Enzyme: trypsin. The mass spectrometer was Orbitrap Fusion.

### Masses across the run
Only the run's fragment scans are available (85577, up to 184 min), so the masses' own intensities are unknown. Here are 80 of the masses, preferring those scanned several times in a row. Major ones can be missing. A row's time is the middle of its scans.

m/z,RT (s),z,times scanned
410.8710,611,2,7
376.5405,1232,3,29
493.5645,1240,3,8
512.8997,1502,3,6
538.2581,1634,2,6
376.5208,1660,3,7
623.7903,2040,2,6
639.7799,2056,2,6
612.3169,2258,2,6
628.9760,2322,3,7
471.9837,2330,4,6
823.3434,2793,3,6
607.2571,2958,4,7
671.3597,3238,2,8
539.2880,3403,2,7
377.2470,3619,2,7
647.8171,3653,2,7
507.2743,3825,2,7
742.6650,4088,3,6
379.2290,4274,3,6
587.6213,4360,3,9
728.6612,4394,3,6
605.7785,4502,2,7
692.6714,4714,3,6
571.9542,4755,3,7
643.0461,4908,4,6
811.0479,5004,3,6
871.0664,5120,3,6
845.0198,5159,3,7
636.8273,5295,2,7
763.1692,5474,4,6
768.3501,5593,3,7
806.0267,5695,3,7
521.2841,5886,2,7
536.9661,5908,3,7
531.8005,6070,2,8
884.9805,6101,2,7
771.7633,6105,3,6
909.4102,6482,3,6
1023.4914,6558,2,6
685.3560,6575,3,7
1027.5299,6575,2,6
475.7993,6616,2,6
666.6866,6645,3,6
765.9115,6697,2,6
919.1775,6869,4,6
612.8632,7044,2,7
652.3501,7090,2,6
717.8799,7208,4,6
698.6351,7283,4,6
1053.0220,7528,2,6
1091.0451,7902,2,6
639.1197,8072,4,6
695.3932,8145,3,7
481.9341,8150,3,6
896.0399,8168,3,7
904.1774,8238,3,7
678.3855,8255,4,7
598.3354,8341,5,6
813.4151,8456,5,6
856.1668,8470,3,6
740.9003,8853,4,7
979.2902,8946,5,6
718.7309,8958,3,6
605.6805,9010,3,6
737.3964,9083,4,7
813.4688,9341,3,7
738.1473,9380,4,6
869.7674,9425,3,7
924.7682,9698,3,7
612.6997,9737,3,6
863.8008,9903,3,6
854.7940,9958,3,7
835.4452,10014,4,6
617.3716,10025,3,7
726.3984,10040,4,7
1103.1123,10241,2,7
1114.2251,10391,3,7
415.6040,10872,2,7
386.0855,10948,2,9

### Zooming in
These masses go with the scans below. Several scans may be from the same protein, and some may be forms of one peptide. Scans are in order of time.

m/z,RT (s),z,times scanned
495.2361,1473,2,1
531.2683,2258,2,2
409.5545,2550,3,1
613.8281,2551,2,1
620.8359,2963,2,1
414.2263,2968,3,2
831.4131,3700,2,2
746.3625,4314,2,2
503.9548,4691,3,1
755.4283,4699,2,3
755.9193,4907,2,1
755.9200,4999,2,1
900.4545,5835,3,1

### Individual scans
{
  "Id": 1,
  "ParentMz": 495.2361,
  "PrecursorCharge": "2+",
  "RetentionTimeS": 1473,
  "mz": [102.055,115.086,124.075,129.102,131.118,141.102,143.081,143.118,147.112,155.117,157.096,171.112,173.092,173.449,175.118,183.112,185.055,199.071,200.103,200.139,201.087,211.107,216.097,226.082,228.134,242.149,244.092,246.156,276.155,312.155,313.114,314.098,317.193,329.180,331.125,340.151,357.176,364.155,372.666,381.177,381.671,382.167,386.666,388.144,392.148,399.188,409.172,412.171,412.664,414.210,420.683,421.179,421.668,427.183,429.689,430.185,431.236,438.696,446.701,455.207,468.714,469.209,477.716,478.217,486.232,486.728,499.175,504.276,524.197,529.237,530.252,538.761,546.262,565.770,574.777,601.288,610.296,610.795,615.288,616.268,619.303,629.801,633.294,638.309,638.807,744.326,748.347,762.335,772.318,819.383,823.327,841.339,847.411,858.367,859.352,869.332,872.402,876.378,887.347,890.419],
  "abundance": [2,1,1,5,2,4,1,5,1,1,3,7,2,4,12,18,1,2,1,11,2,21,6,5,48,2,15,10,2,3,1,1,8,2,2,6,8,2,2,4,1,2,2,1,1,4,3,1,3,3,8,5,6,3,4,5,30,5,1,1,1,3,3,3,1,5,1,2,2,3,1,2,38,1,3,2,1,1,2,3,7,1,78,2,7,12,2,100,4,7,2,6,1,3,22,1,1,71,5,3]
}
Annotation:
E immonium: 102.055
AA-28 internal: 115.086
AA internal: 143.081
y1: 175.118
a2: 200.139
b2-17: 211.107
NE-28 internal: 216.097
NE-18 internal: 226.082
b2: 228.134
NE internal: 244.092
y2: 246.156
NES-18 internal: 313.114
y3: 317.193
a3: 329.180
NES internal: 331.125
b3-17: 340.151
b3: 357.176
y7-18(2+): 372.666
y7(2+): 381.671
SDNA internal: 388.144
y4-17: 414.210
b4-17: 427.183
y8-18(2+): 429.689
y8-17(2+): 430.185
y4: 431.236
y8(2+): 438.696
precursor-18(2+): 486.232
y5-17: 529.237
y5: 546.262
y6-18: 615.288
y6-17: 616.268
y6: 633.294
y7: 762.335
y8-18: 858.367
y8-17: 859.352
y8: 876.378
Peptide: INESDNAAR - confident
Source protein: Cell division protein FtsZ (ftsZ, A0A3E2VF26, Enterocloster citroniae)

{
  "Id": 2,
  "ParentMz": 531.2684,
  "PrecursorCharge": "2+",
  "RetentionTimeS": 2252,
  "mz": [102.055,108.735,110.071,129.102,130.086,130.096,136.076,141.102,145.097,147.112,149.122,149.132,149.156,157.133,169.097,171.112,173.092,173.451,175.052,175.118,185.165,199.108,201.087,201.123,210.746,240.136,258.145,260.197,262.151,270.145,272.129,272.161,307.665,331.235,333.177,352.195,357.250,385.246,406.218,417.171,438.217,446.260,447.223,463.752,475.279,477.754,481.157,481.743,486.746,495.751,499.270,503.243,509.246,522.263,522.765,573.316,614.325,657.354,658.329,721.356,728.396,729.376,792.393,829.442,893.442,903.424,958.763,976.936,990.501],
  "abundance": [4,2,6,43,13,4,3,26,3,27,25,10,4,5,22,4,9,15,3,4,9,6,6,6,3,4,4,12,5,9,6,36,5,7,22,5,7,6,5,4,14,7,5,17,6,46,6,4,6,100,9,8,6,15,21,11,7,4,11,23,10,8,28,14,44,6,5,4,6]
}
Annotation:
E immonium: 102.055
y1-18: 129.102
y1-17: 130.086
a2: 141.102
TA-28 internal: 145.097
y1: 147.112
b2: 169.097
IG internal: 171.112
TA internal: 173.092
PT internal: 199.108
y2-18: 258.145
b3: 270.145
y3: 333.177
y8-18(2+): 438.217
y4: 446.260
y8(2+): 447.223
y9-64(2+): 463.752
y9-18(2+): 486.746
y9(2+): 495.751
precursor-64(2+): 499.270
precursor-18(2+): 522.263
y6-64: 657.354
y6: 721.356
y7-64: 728.396
y7: 792.393
y8-64: 829.442
y8: 893.442
y9: 990.501
Peptide: APTAM[Oxidation]QIGEK - confident
Source protein: Cell division protein FtsZ (ftsZ, A0A3E2VF26, Enterocloster citroniae)

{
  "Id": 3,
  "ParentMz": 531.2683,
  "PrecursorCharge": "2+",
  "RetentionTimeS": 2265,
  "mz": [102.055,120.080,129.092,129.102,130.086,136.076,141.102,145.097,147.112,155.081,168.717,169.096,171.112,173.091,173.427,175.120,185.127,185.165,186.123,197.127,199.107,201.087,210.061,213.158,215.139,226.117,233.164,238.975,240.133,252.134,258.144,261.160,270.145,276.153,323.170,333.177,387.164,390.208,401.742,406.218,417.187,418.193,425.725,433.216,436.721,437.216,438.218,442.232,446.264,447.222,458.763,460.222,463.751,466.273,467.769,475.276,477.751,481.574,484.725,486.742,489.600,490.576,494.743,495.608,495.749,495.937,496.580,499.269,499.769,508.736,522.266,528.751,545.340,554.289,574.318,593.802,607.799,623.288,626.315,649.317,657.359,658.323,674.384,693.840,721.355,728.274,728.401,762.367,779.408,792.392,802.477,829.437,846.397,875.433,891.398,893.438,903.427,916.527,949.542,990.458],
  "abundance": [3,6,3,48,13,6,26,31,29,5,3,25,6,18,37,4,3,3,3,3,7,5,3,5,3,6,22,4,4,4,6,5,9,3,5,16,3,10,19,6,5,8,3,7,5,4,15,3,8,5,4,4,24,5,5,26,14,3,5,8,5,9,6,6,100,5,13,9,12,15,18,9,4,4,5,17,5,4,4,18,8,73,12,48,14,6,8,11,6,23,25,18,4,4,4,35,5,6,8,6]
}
The same precursor as scan 2 and at about the same time. The peaks in common include that scan's y1, y3, y4, y6, y7, y8, y8(2+) and y9(2+).
Annotation:
E immonium: 102.055
y1-18: 129.102
y1-17: 130.086
a2: 141.102
y1: 147.112
b2: 169.096
b3-18: 252.134
y2-18: 258.144
b3: 270.145
y2: 276.153
b4-18: 323.170
y3: 333.177
y8-18(2+): 438.218
y4: 446.264
y8(2+): 447.222
AM[Oxidation]QI internal: 460.222
y9-64(2+): 463.751
y9-18(2+): 486.742
y9(2+): 495.749
precursor-64(2+): 499.269
precursor-64(2+)+i: 499.769
precursor-18(2+): 522.266
y5: 574.318
y6-64: 657.359
PTAM[Oxidation]QI internal: 658.323
y6: 721.355
y7: 792.392
y8-64: 829.437
y8-18: 875.433
y8: 893.438
Peptide: APTAM[Oxidation]QIGEK - confident
Source protein: Cell division protein FtsZ (ftsZ, A0A3E2VF26, Enterocloster citroniae)

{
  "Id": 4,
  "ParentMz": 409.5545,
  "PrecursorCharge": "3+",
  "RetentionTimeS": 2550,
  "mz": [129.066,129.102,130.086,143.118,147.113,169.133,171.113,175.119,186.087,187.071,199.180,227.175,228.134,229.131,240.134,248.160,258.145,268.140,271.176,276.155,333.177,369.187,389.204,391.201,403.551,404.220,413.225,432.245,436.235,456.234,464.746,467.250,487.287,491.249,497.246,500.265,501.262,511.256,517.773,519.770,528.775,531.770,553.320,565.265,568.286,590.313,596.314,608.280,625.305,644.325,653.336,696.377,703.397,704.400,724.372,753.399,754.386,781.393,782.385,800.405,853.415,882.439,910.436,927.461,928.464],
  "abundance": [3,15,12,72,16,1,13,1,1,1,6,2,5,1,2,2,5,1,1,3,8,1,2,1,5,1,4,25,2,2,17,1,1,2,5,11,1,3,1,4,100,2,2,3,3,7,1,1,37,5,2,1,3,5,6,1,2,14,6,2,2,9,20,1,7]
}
Annotation:
GA internal: 129.066
y1-18: 129.102
y1-17: 130.086
a2: 143.118
y1: 147.113
b2: 171.113
GAG internal: 186.087
GE internal: 187.071
b3: 228.134
y2-18: 258.145
y2: 276.155
y3: 333.177
RPD internal: 369.187
b9-18(2+): 389.204
precursor-18(3+): 403.551
y4: 432.245
y8(2+): 436.235
y9-17(2+): 456.234
y9(2+): 464.746
b11-18(2+): 467.250
y10(2+): 500.265
y11-18(2+): 519.770
y11(2+): 528.775
b12-18(2+): 531.770
y6: 644.325
Peptide: GLGAGARPDVGEK - confident
Source protein: Cell division protein FtsZ (ftsZ, A0A3E2VF26, Enterocloster citroniae)

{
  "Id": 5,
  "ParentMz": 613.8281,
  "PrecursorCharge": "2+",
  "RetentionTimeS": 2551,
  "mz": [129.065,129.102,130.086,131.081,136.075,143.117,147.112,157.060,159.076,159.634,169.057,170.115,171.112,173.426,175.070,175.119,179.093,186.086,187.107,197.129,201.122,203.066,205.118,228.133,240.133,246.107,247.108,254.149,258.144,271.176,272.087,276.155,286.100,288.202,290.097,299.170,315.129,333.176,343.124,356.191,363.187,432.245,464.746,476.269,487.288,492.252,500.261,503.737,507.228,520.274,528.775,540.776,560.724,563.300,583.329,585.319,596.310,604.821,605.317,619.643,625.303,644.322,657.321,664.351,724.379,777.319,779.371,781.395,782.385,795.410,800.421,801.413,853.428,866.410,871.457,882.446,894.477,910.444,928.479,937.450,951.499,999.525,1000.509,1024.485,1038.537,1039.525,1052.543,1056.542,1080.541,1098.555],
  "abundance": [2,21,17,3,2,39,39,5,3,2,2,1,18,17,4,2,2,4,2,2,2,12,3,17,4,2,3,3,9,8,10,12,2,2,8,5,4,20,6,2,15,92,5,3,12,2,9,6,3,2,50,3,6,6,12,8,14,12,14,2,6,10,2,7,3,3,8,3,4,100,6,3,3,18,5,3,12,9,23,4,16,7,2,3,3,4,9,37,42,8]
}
The same neutral mass as scan 4, in a different charge state and at about the same time. Recurring here: scan 4's y1, y2, y3, y4, y6, y9(2+), y10(2+) and y11(2+).
Annotation:
GA internal: 129.065
y1-18: 129.102
y1-17: 130.086
a2: 143.117
y1: 147.112
b2: 171.112
GAG internal: 186.086
b3: 228.133
y2-18: 258.144
a4: 271.176
y2: 276.155
b4: 299.170
y3: 333.176
b5: 356.191
y4: 432.245
y9(2+): 464.746
y10(2+): 500.261
y11(2+): 528.775
b12(2+): 540.776
b7: 583.329
y12(2+): 585.319
precursor-18(2+): 604.821
precursor-17(2+): 605.317
y6: 644.322
b9: 795.410
y7: 800.421
y8: 871.457
b10: 894.477
y9: 928.479
b11: 951.499
y10: 999.525
y11-18: 1038.537
y11-17: 1039.525
a12: 1052.543
y11: 1056.542
b12: 1080.541
Peptide: GLGAGARPDVGEK - confident
Source protein: Cell division protein FtsZ (ftsZ, A0A3E2VF26, Enterocloster citroniae)

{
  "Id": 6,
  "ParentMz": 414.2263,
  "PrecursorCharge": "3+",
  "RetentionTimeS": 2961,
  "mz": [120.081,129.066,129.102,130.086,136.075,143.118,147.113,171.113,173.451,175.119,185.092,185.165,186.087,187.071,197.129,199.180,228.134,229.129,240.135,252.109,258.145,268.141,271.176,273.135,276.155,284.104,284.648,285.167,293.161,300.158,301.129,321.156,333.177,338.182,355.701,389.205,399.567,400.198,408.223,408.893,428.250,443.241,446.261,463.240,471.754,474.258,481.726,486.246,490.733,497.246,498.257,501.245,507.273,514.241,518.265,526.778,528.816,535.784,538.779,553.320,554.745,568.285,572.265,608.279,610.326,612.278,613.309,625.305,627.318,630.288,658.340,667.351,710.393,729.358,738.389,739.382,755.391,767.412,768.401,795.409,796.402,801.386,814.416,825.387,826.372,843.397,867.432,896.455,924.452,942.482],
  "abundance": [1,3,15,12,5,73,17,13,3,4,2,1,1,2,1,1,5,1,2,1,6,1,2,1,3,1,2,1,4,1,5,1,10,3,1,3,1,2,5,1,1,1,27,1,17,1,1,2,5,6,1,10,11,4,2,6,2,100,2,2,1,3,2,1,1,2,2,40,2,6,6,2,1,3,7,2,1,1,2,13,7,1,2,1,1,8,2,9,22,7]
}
Annotation:
GA internal: 129.066
y1-18: 129.102
y1-17: 130.086
a2: 143.118
y1: 147.113
b2: 171.113
GAG internal: 186.087
GE internal: 187.071
b3: 228.134
y2-18: 258.145
y2: 276.155
GAR internal: 285.167
IGE internal: 300.158
y3: 333.177
b5-18: 338.182
b9-18(2+): 389.205
precursor-18(3+): 408.223
y4-18: 428.250
y8(2+): 443.241
y4: 446.261
y9-17(2+): 463.240
y9(2+): 471.754
b11-18(2+): 474.258
y10(2+): 507.273
y11-18(2+): 526.778
y11(2+): 535.784
b12-18(2+): 538.779
y6: 658.340
a9: 767.412
b9: 795.409
Peptide: GLGAGARPDIGEK - confident
Source protein: a variant or close relative of Cell division protein FtsZ (ftsZ, A0A3E2VF26, Enterocloster citroniae)

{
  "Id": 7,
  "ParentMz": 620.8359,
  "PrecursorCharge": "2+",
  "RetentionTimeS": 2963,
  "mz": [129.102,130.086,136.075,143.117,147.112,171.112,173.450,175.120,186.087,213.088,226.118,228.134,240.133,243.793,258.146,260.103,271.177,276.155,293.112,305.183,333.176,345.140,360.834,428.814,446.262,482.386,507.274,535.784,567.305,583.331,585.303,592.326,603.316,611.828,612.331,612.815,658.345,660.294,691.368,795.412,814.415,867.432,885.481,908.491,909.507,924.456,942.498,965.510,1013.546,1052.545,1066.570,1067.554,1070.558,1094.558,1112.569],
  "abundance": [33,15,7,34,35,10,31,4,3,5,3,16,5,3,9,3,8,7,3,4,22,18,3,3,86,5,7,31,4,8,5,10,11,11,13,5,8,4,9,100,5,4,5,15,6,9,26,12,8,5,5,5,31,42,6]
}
Same neutral mass as scan 6, at another charge and at about the same time. Recurring here: scan 6's b9, y1, y2, y3, y4, y6, y10(2+) and y11(2+).
Annotation:
y1-18: 129.102
y1-17: 130.086
a2: 143.117
y1: 147.112
b2: 171.112
GAG internal: 186.087
PD internal: 213.088
b3: 228.134
y2-18: 258.146
y2: 276.155
y3: 333.176
y4: 446.262
y10(2+): 507.274
y11(2+): 535.784
b7: 583.331
y12(2+): 592.326
precursor-18(2+): 611.828
precursor-17(2+): 612.331
y6: 658.345
b9: 795.412
y8: 885.481
b10: 908.491
y9: 942.498
b11: 965.510
y10: 1013.546
y11-18: 1052.545
a12: 1066.570
y11: 1070.558
b12: 1094.558
Peptide: GLGAGARPDIGEK - confident
Source protein: a variant or close relative of Cell division protein FtsZ (ftsZ, A0A3E2VF26, Enterocloster citroniae)

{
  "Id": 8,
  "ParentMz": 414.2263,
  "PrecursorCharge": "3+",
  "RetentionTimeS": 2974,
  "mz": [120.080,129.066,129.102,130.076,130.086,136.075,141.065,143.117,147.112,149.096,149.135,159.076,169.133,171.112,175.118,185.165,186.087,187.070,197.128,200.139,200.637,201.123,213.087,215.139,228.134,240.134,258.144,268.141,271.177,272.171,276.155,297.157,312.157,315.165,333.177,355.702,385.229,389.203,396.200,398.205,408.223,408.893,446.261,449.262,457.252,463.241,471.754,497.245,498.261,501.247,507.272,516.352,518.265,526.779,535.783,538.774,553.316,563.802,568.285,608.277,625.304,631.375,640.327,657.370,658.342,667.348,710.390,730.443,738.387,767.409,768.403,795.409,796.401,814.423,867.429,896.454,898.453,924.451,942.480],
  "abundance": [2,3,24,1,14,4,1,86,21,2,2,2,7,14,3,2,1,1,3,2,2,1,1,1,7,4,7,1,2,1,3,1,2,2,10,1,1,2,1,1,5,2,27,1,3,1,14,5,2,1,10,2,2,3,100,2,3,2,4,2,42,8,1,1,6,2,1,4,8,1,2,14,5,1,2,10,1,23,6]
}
Same precursor as scan 6 and at about the same time. Shared peaks include that scan's y1, y2, y3, y4, y6, y9(2+), y10(2+) and y11(2+).
Annotation:
GA internal: 129.066
y1-18: 129.102
y1-17: 130.086
a2: 143.117
y1: 147.112
GE-28 internal: 159.076
b2: 171.112
GAG internal: 186.087
GE internal: 187.070
a3: 200.139
PD internal: 213.087
b3: 228.134
y2-18: 258.144
y2: 276.155
y3-18: 315.165
y3: 333.177
b9-18(2+): 389.203
b9(2+): 398.205
precursor-18(3+): 408.223
y4: 446.261
y9-17(2+): 463.241
y9(2+): 471.754
y10(2+): 507.272
y11-18(2+): 526.779
y11(2+): 535.783
b12-18(2+): 538.774
y6-18: 640.327
y6: 658.342
b9: 795.409
Peptide: GLGAGARPDIGEK - confident
Source protein: a variant or close relative of Cell division protein FtsZ (ftsZ, A0A3E2VF26, Enterocloster citroniae)

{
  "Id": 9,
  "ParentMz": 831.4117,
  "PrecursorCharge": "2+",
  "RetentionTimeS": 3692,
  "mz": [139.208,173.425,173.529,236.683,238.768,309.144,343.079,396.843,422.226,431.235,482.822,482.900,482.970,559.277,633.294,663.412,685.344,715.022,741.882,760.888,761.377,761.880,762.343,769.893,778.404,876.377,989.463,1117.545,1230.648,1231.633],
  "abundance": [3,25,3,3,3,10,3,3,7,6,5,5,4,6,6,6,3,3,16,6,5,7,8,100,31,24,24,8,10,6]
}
Against scan 1, the neutral mass is about 672.35 Da heavier. Shared peaks include scan 1's y4, y6, y7 and y8.
Annotation:
y4: 431.235
y10(2+): 559.277
y6: 633.294
y7: 762.343
y8: 876.377
y9: 989.463
y10: 1117.545
y11: 1230.648
Peptide: [Acetyl]-M[Oxidation]LEIKINESDNAAR - confident
Source protein: Cell division protein FtsZ (ftsZ, A0A3E2VF26, Enterocloster citroniae)

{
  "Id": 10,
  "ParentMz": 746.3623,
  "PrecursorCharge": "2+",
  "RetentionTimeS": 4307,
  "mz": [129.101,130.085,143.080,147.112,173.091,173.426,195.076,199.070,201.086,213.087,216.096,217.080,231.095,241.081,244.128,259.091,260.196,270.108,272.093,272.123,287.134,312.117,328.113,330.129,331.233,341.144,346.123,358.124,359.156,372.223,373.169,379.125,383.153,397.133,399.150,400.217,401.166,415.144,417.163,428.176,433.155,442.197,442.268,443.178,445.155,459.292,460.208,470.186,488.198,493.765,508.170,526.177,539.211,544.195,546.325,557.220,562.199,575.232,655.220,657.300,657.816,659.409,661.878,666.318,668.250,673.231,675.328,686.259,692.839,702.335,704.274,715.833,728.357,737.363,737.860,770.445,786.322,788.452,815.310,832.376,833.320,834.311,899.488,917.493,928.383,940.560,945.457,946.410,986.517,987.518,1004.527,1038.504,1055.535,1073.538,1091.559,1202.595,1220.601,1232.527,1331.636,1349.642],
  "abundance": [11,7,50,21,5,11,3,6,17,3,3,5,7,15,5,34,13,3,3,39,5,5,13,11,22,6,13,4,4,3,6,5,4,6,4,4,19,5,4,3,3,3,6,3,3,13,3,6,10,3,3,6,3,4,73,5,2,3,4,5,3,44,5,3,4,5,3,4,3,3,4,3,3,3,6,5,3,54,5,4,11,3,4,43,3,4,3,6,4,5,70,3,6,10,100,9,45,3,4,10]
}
Annotation:
y1-18: 129.101
y1-17: 130.085
b2: 143.080
y1: 147.112
AE-28 internal: 173.091
ES-18 internal: 199.070
AE internal: 201.086
SQ internal: 216.096
ES internal: 217.080
EE-28 internal: 231.095
EE-18 internal: 241.081
a3: 244.128
EE internal: 259.091
y2: 260.196
b3: 272.123
SQA internal: 287.134
AEE-18 internal: 312.117
EES-18 internal: 328.113
AEE internal: 330.129
y3: 331.233
EES internal: 346.123
a4: 373.169
b4-18: 383.153
ISQA internal: 400.217
b4: 401.166
AEES internal: 417.163
EESS internal: 433.155
y4-17: 442.268
y4: 459.292
b5-18: 470.186
b5: 488.198
y9-18(2+): 493.765
y5: 546.325
b6-18: 557.220
b6: 575.232
y6: 659.409
y12-18(2+): 666.318
y12(2+): 675.328
b7-18: 686.259
y13-17(2+): 702.335
b7: 704.274
precursor-18(2+): 737.363
y7-18: 770.445
y7: 788.452
b8-18: 815.310
b8: 833.320
y8-18: 899.488
y8: 917.493
b9-18: 928.383
y9-18: 986.517
y9-18+i: 987.518
y9: 1004.527
y10-18: 1073.538
y10: 1091.559
y11-18: 1202.595
y11: 1220.601
b12: 1232.527
y12-18: 1331.636
y12: 1349.642
Peptide: AAEESSEEISQALK - confident
Source protein: Cell division protein FtsZ (ftsZ, A0A3E2VF26, Enterocloster citroniae)

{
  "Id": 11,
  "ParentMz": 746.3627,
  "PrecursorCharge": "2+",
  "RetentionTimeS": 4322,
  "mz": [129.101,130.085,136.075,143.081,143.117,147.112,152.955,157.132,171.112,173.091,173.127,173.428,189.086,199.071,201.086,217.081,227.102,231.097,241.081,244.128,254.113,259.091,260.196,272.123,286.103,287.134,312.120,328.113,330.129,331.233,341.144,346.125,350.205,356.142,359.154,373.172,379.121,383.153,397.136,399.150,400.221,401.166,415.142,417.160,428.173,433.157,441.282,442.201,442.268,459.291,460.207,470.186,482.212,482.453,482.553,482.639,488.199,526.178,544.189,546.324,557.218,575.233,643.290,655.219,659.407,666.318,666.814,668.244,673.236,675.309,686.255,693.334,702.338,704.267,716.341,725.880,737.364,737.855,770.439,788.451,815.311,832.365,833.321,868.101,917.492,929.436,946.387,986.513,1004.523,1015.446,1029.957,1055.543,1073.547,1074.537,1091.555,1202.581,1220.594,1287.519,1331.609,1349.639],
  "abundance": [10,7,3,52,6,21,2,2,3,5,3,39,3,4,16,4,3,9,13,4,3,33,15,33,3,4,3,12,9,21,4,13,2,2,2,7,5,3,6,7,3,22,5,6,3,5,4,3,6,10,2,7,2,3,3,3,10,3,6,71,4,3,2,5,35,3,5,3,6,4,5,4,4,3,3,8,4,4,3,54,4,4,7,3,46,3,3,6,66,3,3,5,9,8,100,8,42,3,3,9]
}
The same precursor as scan 10 and at about the same time. Recurring here: scan 10's y5, y6, y7, y8, y9, y10, y11 and y12.
Annotation:
y1-18: 129.101
y1-17: 130.085
b2: 143.081
y1: 147.112
AE-28 internal: 173.091
ES-28 internal: 189.086
ES-18 internal: 199.071
AE internal: 201.086
ES internal: 217.081
EE-28 internal: 231.097
EE-18 internal: 241.081
a3: 244.128
b3-18: 254.113
EE internal: 259.091
y2: 260.196
b3: 272.123
SQA internal: 287.134
AEE-18 internal: 312.120
EES-18 internal: 328.113
AEE internal: 330.129
y3: 331.233
EES internal: 346.125
a4: 373.172
b4-18: 383.153
ISQA internal: 400.221
b4: 401.166
AEES internal: 417.160
EESS internal: 433.157
y4-18: 441.282
y4-17: 442.268
y4: 459.291
b5-18: 470.186
b5: 488.199
y5: 546.324
b6-18: 557.218
b6: 575.233
y6: 659.407
y12-18(2+): 666.318
y12-17(2+): 666.814
b7-18: 686.255
b7: 704.267
y7-18: 770.439
y7: 788.451
b8-18: 815.311
b8: 833.321
y8: 917.492
y9-18: 986.513
y9: 1004.523
y10-18: 1073.547
y10-17: 1074.537
y10: 1091.555
y11-18: 1202.581
y11: 1220.594
y12: 1349.639
Peptide: AAEESSEEISQALK - confident
Source protein: Cell division protein FtsZ (ftsZ, A0A3E2VF26, Enterocloster citroniae)

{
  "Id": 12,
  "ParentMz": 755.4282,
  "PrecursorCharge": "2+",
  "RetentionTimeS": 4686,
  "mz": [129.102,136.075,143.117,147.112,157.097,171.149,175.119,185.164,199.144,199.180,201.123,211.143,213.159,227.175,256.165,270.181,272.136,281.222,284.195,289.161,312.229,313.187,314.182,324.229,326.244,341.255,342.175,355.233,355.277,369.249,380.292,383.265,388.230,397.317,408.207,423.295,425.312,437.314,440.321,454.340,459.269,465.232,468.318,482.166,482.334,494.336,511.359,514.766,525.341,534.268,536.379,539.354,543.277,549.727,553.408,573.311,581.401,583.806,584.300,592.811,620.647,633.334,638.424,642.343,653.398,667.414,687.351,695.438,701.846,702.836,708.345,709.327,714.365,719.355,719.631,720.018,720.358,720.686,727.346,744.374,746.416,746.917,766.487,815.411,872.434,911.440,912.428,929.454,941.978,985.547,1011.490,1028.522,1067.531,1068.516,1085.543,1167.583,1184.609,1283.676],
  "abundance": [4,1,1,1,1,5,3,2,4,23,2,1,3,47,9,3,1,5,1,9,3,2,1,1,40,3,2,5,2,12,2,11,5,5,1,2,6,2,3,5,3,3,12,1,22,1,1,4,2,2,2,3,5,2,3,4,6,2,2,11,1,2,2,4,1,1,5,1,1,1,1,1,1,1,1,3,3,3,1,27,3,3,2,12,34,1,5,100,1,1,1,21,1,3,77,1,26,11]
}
Annotation:
VG-28 internal: 129.102
VG internal: 157.097
VV-28 internal: 171.149
y1: 175.119
IV-28 internal: 185.164
VV internal: 199.144
a2: 199.180
IV internal: 213.159
b2: 227.175
VVG internal: 256.165
y2-17: 272.136
y2: 289.161
IVV internal: 312.229
VGVG internal: 313.187
b3: 326.244
VVGV internal: 355.233
IVVG internal: 369.249
y3: 388.230
a4: 397.317
y8(2+): 408.207
b4: 425.312
a5: 454.340
y4: 459.269
y10(2+): 465.232
b5: 482.334
y11(2+): 514.766
y12(2+): 543.277
a6: 553.408
y5: 573.311
b6: 581.401
y13-17(2+): 584.300
y13(2+): 592.811
b7: 638.424
y14(2+): 642.343
y6: 687.351
b8: 695.438
y7-17: 727.346
y7: 744.374
precursor-18(2+): 746.416
precursor-17(2+): 746.917
b9: 766.487
y8: 815.411
y9: 872.434
y10-17: 912.428
y10: 929.454
y11-17: 1011.490
y11: 1028.522
y12-17: 1068.516
y12: 1085.543
y13-17: 1167.583
y13: 1184.609
y14: 1283.676
Peptide: IIVVGVGGAGNNAVNR - confident
Source protein: Cell division protein FtsZ (ftsZ, A0A3E2VF26, Enterocloster citroniae)

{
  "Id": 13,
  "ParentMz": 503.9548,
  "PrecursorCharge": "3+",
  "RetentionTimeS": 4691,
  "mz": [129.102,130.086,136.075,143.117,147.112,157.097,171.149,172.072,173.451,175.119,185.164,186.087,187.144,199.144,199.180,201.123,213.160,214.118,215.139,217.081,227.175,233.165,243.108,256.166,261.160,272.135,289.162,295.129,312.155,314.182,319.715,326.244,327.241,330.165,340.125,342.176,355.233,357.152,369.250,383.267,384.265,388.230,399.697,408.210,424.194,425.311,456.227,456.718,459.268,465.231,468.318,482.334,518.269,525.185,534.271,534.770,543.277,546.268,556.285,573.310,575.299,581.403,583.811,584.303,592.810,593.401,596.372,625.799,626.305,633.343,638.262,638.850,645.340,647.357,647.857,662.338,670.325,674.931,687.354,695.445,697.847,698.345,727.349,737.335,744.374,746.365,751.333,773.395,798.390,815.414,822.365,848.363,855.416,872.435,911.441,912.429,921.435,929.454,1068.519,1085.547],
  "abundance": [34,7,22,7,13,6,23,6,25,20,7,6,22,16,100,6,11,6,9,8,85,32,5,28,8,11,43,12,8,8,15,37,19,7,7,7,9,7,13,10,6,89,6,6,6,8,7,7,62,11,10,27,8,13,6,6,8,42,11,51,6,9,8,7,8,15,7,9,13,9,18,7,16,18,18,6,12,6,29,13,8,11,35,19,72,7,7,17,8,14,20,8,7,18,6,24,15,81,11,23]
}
The same neutral mass as scan 12, in a different charge state and at about the same time. Shared peaks include that scan's y8, y8(2+), y9, y10, y10(2+), y12, y12(2+) and y13(2+).
Annotation:
VG-28 internal: 129.102
VG internal: 157.097
VV-28 internal: 171.149
GN internal: 172.072
y1: 175.119
IV-28 internal: 185.164
NA internal: 186.087
VV internal: 199.144
a2: 199.180
IV internal: 213.160
VN internal: 214.118
b2: 227.175
AGN internal: 243.108
VVG internal: 256.166
y2-17: 272.135
y2: 289.162
b3: 326.244
VVGV internal: 355.233
AGNN internal: 357.152
IVVG internal: 369.250
y3: 388.230
y8-17(2+): 399.697
y8(2+): 408.210
b4: 425.311
y10-17(2+): 456.718
y4: 459.268
y10(2+): 465.231
b5: 482.334
y12(2+): 543.277
y5-17: 556.285
y5: 573.310
b6: 581.403
y13-17(2+): 584.303
y13(2+): 592.810
y6-17: 670.325
y6: 687.354
b8: 695.445
y7-17: 727.349
y7: 744.374
y8-17: 798.390
y8: 815.414
y9: 872.435
y10-17: 912.429
y10: 929.454
y12-17: 1068.519
y12: 1085.547
Peptide: IIVVGVGGAGNNAVNR - confident
Source protein: Cell division protein FtsZ (ftsZ, A0A3E2VF26, Enterocloster citroniae)

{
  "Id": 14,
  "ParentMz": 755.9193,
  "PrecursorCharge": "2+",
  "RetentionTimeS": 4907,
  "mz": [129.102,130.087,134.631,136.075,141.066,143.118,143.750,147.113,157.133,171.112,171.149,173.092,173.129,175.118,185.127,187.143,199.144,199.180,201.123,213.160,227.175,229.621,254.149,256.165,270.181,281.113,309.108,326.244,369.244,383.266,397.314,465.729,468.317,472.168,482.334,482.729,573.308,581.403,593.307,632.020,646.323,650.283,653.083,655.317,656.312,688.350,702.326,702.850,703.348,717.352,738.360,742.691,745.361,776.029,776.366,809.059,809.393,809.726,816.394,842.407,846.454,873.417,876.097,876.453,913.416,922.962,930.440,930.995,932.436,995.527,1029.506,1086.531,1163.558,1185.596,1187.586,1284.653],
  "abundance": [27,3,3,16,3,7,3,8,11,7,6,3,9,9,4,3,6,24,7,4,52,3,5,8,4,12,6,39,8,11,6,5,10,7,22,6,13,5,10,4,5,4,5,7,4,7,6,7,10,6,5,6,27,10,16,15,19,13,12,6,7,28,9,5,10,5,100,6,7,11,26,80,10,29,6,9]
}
Relative to scan 13, the neutral mass is about 0.98 Da heavier. Shared peaks include scan 13's b2, b3, b5, b6, y1 and y5. Shifted by that mass, divided by the ion's charge: scan 13's y7 to 745.361, y8 to 816.394, y9 to 873.417, y10 to 930.440, y10(2+) to 465.729.
Annotation:
AV-28 internal: 143.118
AV internal: 171.112
VV-28 internal: 171.149
y1: 175.118
VV internal: 199.144
a2: 199.180
IV internal: 213.160
b2: 227.175
VVG internal: 256.165
b3: 326.244
y10(2+): 465.729
b5: 482.334
y5: 573.308
b6: 581.403
y13(2+): 593.307
y7: 745.361
y8: 816.394
y9: 873.417
y10-17: 913.416
y10: 930.440
y11: 1029.506
y12: 1086.531
y13: 1185.596
y14: 1284.653
Peptide: IIVVGVGGAGN[Deamidated]NAVNR - probable
Source protein: Cell division protein FtsZ (ftsZ, A0A3E2VF26, Enterocloster citroniae)

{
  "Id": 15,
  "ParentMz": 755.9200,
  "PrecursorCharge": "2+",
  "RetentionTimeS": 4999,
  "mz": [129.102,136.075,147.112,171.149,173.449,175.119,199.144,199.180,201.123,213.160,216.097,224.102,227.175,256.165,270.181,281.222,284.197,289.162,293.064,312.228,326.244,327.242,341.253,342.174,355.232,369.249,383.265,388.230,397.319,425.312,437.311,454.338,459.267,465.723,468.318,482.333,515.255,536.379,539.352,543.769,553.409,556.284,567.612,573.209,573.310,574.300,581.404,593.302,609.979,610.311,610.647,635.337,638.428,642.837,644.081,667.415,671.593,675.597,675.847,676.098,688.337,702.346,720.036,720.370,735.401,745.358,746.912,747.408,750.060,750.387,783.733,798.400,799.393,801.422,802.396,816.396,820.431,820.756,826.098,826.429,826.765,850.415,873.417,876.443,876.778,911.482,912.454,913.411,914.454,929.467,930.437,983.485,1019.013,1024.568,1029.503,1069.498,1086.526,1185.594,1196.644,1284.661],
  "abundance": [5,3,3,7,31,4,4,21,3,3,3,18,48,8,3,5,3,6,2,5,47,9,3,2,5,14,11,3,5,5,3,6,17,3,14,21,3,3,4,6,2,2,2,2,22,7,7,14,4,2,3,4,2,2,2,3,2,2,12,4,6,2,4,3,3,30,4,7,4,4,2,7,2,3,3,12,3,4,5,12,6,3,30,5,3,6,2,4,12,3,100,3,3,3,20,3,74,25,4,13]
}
Same precursor as scan 14, but 2 min later. Shared peaks include scan 14's y9, y10, y10(2+), y11, y12, y13, y13(2+) and y14.
Annotation:
VV-28 internal: 171.149
y1: 175.119
VV internal: 199.144
a2: 199.180
IV internal: 213.160
b2: 227.175
VVG internal: 256.165
y2: 289.162
IVV internal: 312.228
b3: 326.244
VVGV internal: 355.232
IVVG internal: 369.249
y3: 388.230
a4: 397.319
b4: 425.312
a5: 454.338
y4: 459.267
y10(2+): 465.723
b5: 482.333
y11(2+): 515.255
y12(2+): 543.769
a6: 553.409
y5-17: 556.284
y5: 573.310
b6: 581.404
y13(2+): 593.302
b7: 638.428
y14(2+): 642.837
y6: 688.337
y7: 745.358
precursor-18(2+): 746.912
precursor-17(2+): 747.408
y8: 816.396
y9: 873.417
y10-17: 913.411
y10: 930.437
y11: 1029.503
y12-17: 1069.498
y12: 1086.526
y13: 1185.594
y14: 1284.661
Peptide: IIVVGVGGAGN[Deamidated]NAVNR - probable; alternatively IIVVGVGGAGNN[Deamidated]AVNR - unlikely
Source protein: Cell division protein FtsZ (ftsZ, A0A3E2VF26, Enterocloster citroniae)

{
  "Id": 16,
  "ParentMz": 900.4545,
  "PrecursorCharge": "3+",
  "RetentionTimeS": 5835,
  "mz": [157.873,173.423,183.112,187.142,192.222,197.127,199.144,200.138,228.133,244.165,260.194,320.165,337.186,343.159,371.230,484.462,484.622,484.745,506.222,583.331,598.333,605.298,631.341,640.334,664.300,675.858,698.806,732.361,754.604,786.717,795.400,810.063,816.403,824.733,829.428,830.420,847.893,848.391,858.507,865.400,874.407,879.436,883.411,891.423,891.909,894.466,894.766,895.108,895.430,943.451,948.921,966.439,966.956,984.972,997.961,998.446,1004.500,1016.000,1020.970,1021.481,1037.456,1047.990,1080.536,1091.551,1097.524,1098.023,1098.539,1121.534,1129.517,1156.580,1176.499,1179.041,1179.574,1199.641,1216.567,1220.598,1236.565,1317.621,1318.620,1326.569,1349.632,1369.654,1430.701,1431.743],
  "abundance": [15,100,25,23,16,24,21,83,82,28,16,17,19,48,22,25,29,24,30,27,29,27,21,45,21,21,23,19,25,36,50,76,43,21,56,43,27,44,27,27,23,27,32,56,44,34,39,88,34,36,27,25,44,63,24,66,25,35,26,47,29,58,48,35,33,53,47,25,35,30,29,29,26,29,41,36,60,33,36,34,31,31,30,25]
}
Compared with scan 11, the neutral mass is about 1207.63 Da heavier. Shared peaks include scan 11's y2, y10, y11 and y12.
Annotation:
a3: 200.138
b3: 228.133
y2: 260.194
b7: 583.331
b14-18(2+): 631.341
b14(2+): 640.334
b15(2+): 675.858
b9: 795.400
b19-17(2+): 883.411
b10: 894.466
precursor-17(3+): 894.766
precursor-17(3+)+i: 895.108
y9: 1004.500
b21(2+): 1020.970
b21(2+)+i: 1021.481
b12: 1080.536
y10: 1091.551
y11: 1220.598
y12: 1349.632
Peptide: GLGAGARPDVGEKAAEESSEEISQALK - probable
Source protein: Cell division protein FtsZ (ftsZ, A0A3E2VF26, Enterocloster citroniae)

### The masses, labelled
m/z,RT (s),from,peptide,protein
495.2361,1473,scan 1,INESDNAAR,ftsZ
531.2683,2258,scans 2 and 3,APTAM[Oxidation]QIGEK,ftsZ
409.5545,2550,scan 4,GLGAGARPDVGEK,ftsZ
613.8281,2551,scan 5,GLGAGARPDVGEK,ftsZ
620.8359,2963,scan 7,GLGAGARPDIGEK,a variant or close relative of ftsZ
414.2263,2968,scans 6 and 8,GLGAGARPDIGEK,a variant or close relative of ftsZ
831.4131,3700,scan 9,[Acetyl]-M[Oxidation]LEIKINESDNAAR,ftsZ
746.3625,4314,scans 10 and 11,AAEESSEEISQALK,ftsZ
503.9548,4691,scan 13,IIVVGVGGAGNNAVNR,ftsZ
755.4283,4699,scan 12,IIVVGVGGAGNNAVNR,ftsZ
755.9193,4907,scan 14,IIVVGVGGAGN[Deamidated]NAVNR,ftsZ
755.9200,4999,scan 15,IIVVGVGGAGN[Deamidated]NAVNR (site uncertain),ftsZ
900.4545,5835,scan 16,GLGAGARPDVGEKAAEESSEEISQALK,ftsZ

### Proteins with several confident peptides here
- Scans 1, 2, 3, 4, 5, 6, 7, 8, 9, 10, 11, 12, 13, 14, 15 and 16: 8 peptides of Cell division protein FtsZ (ftsZ, A0A3E2VF26, Enterocloster citroniae) or of its close relatives.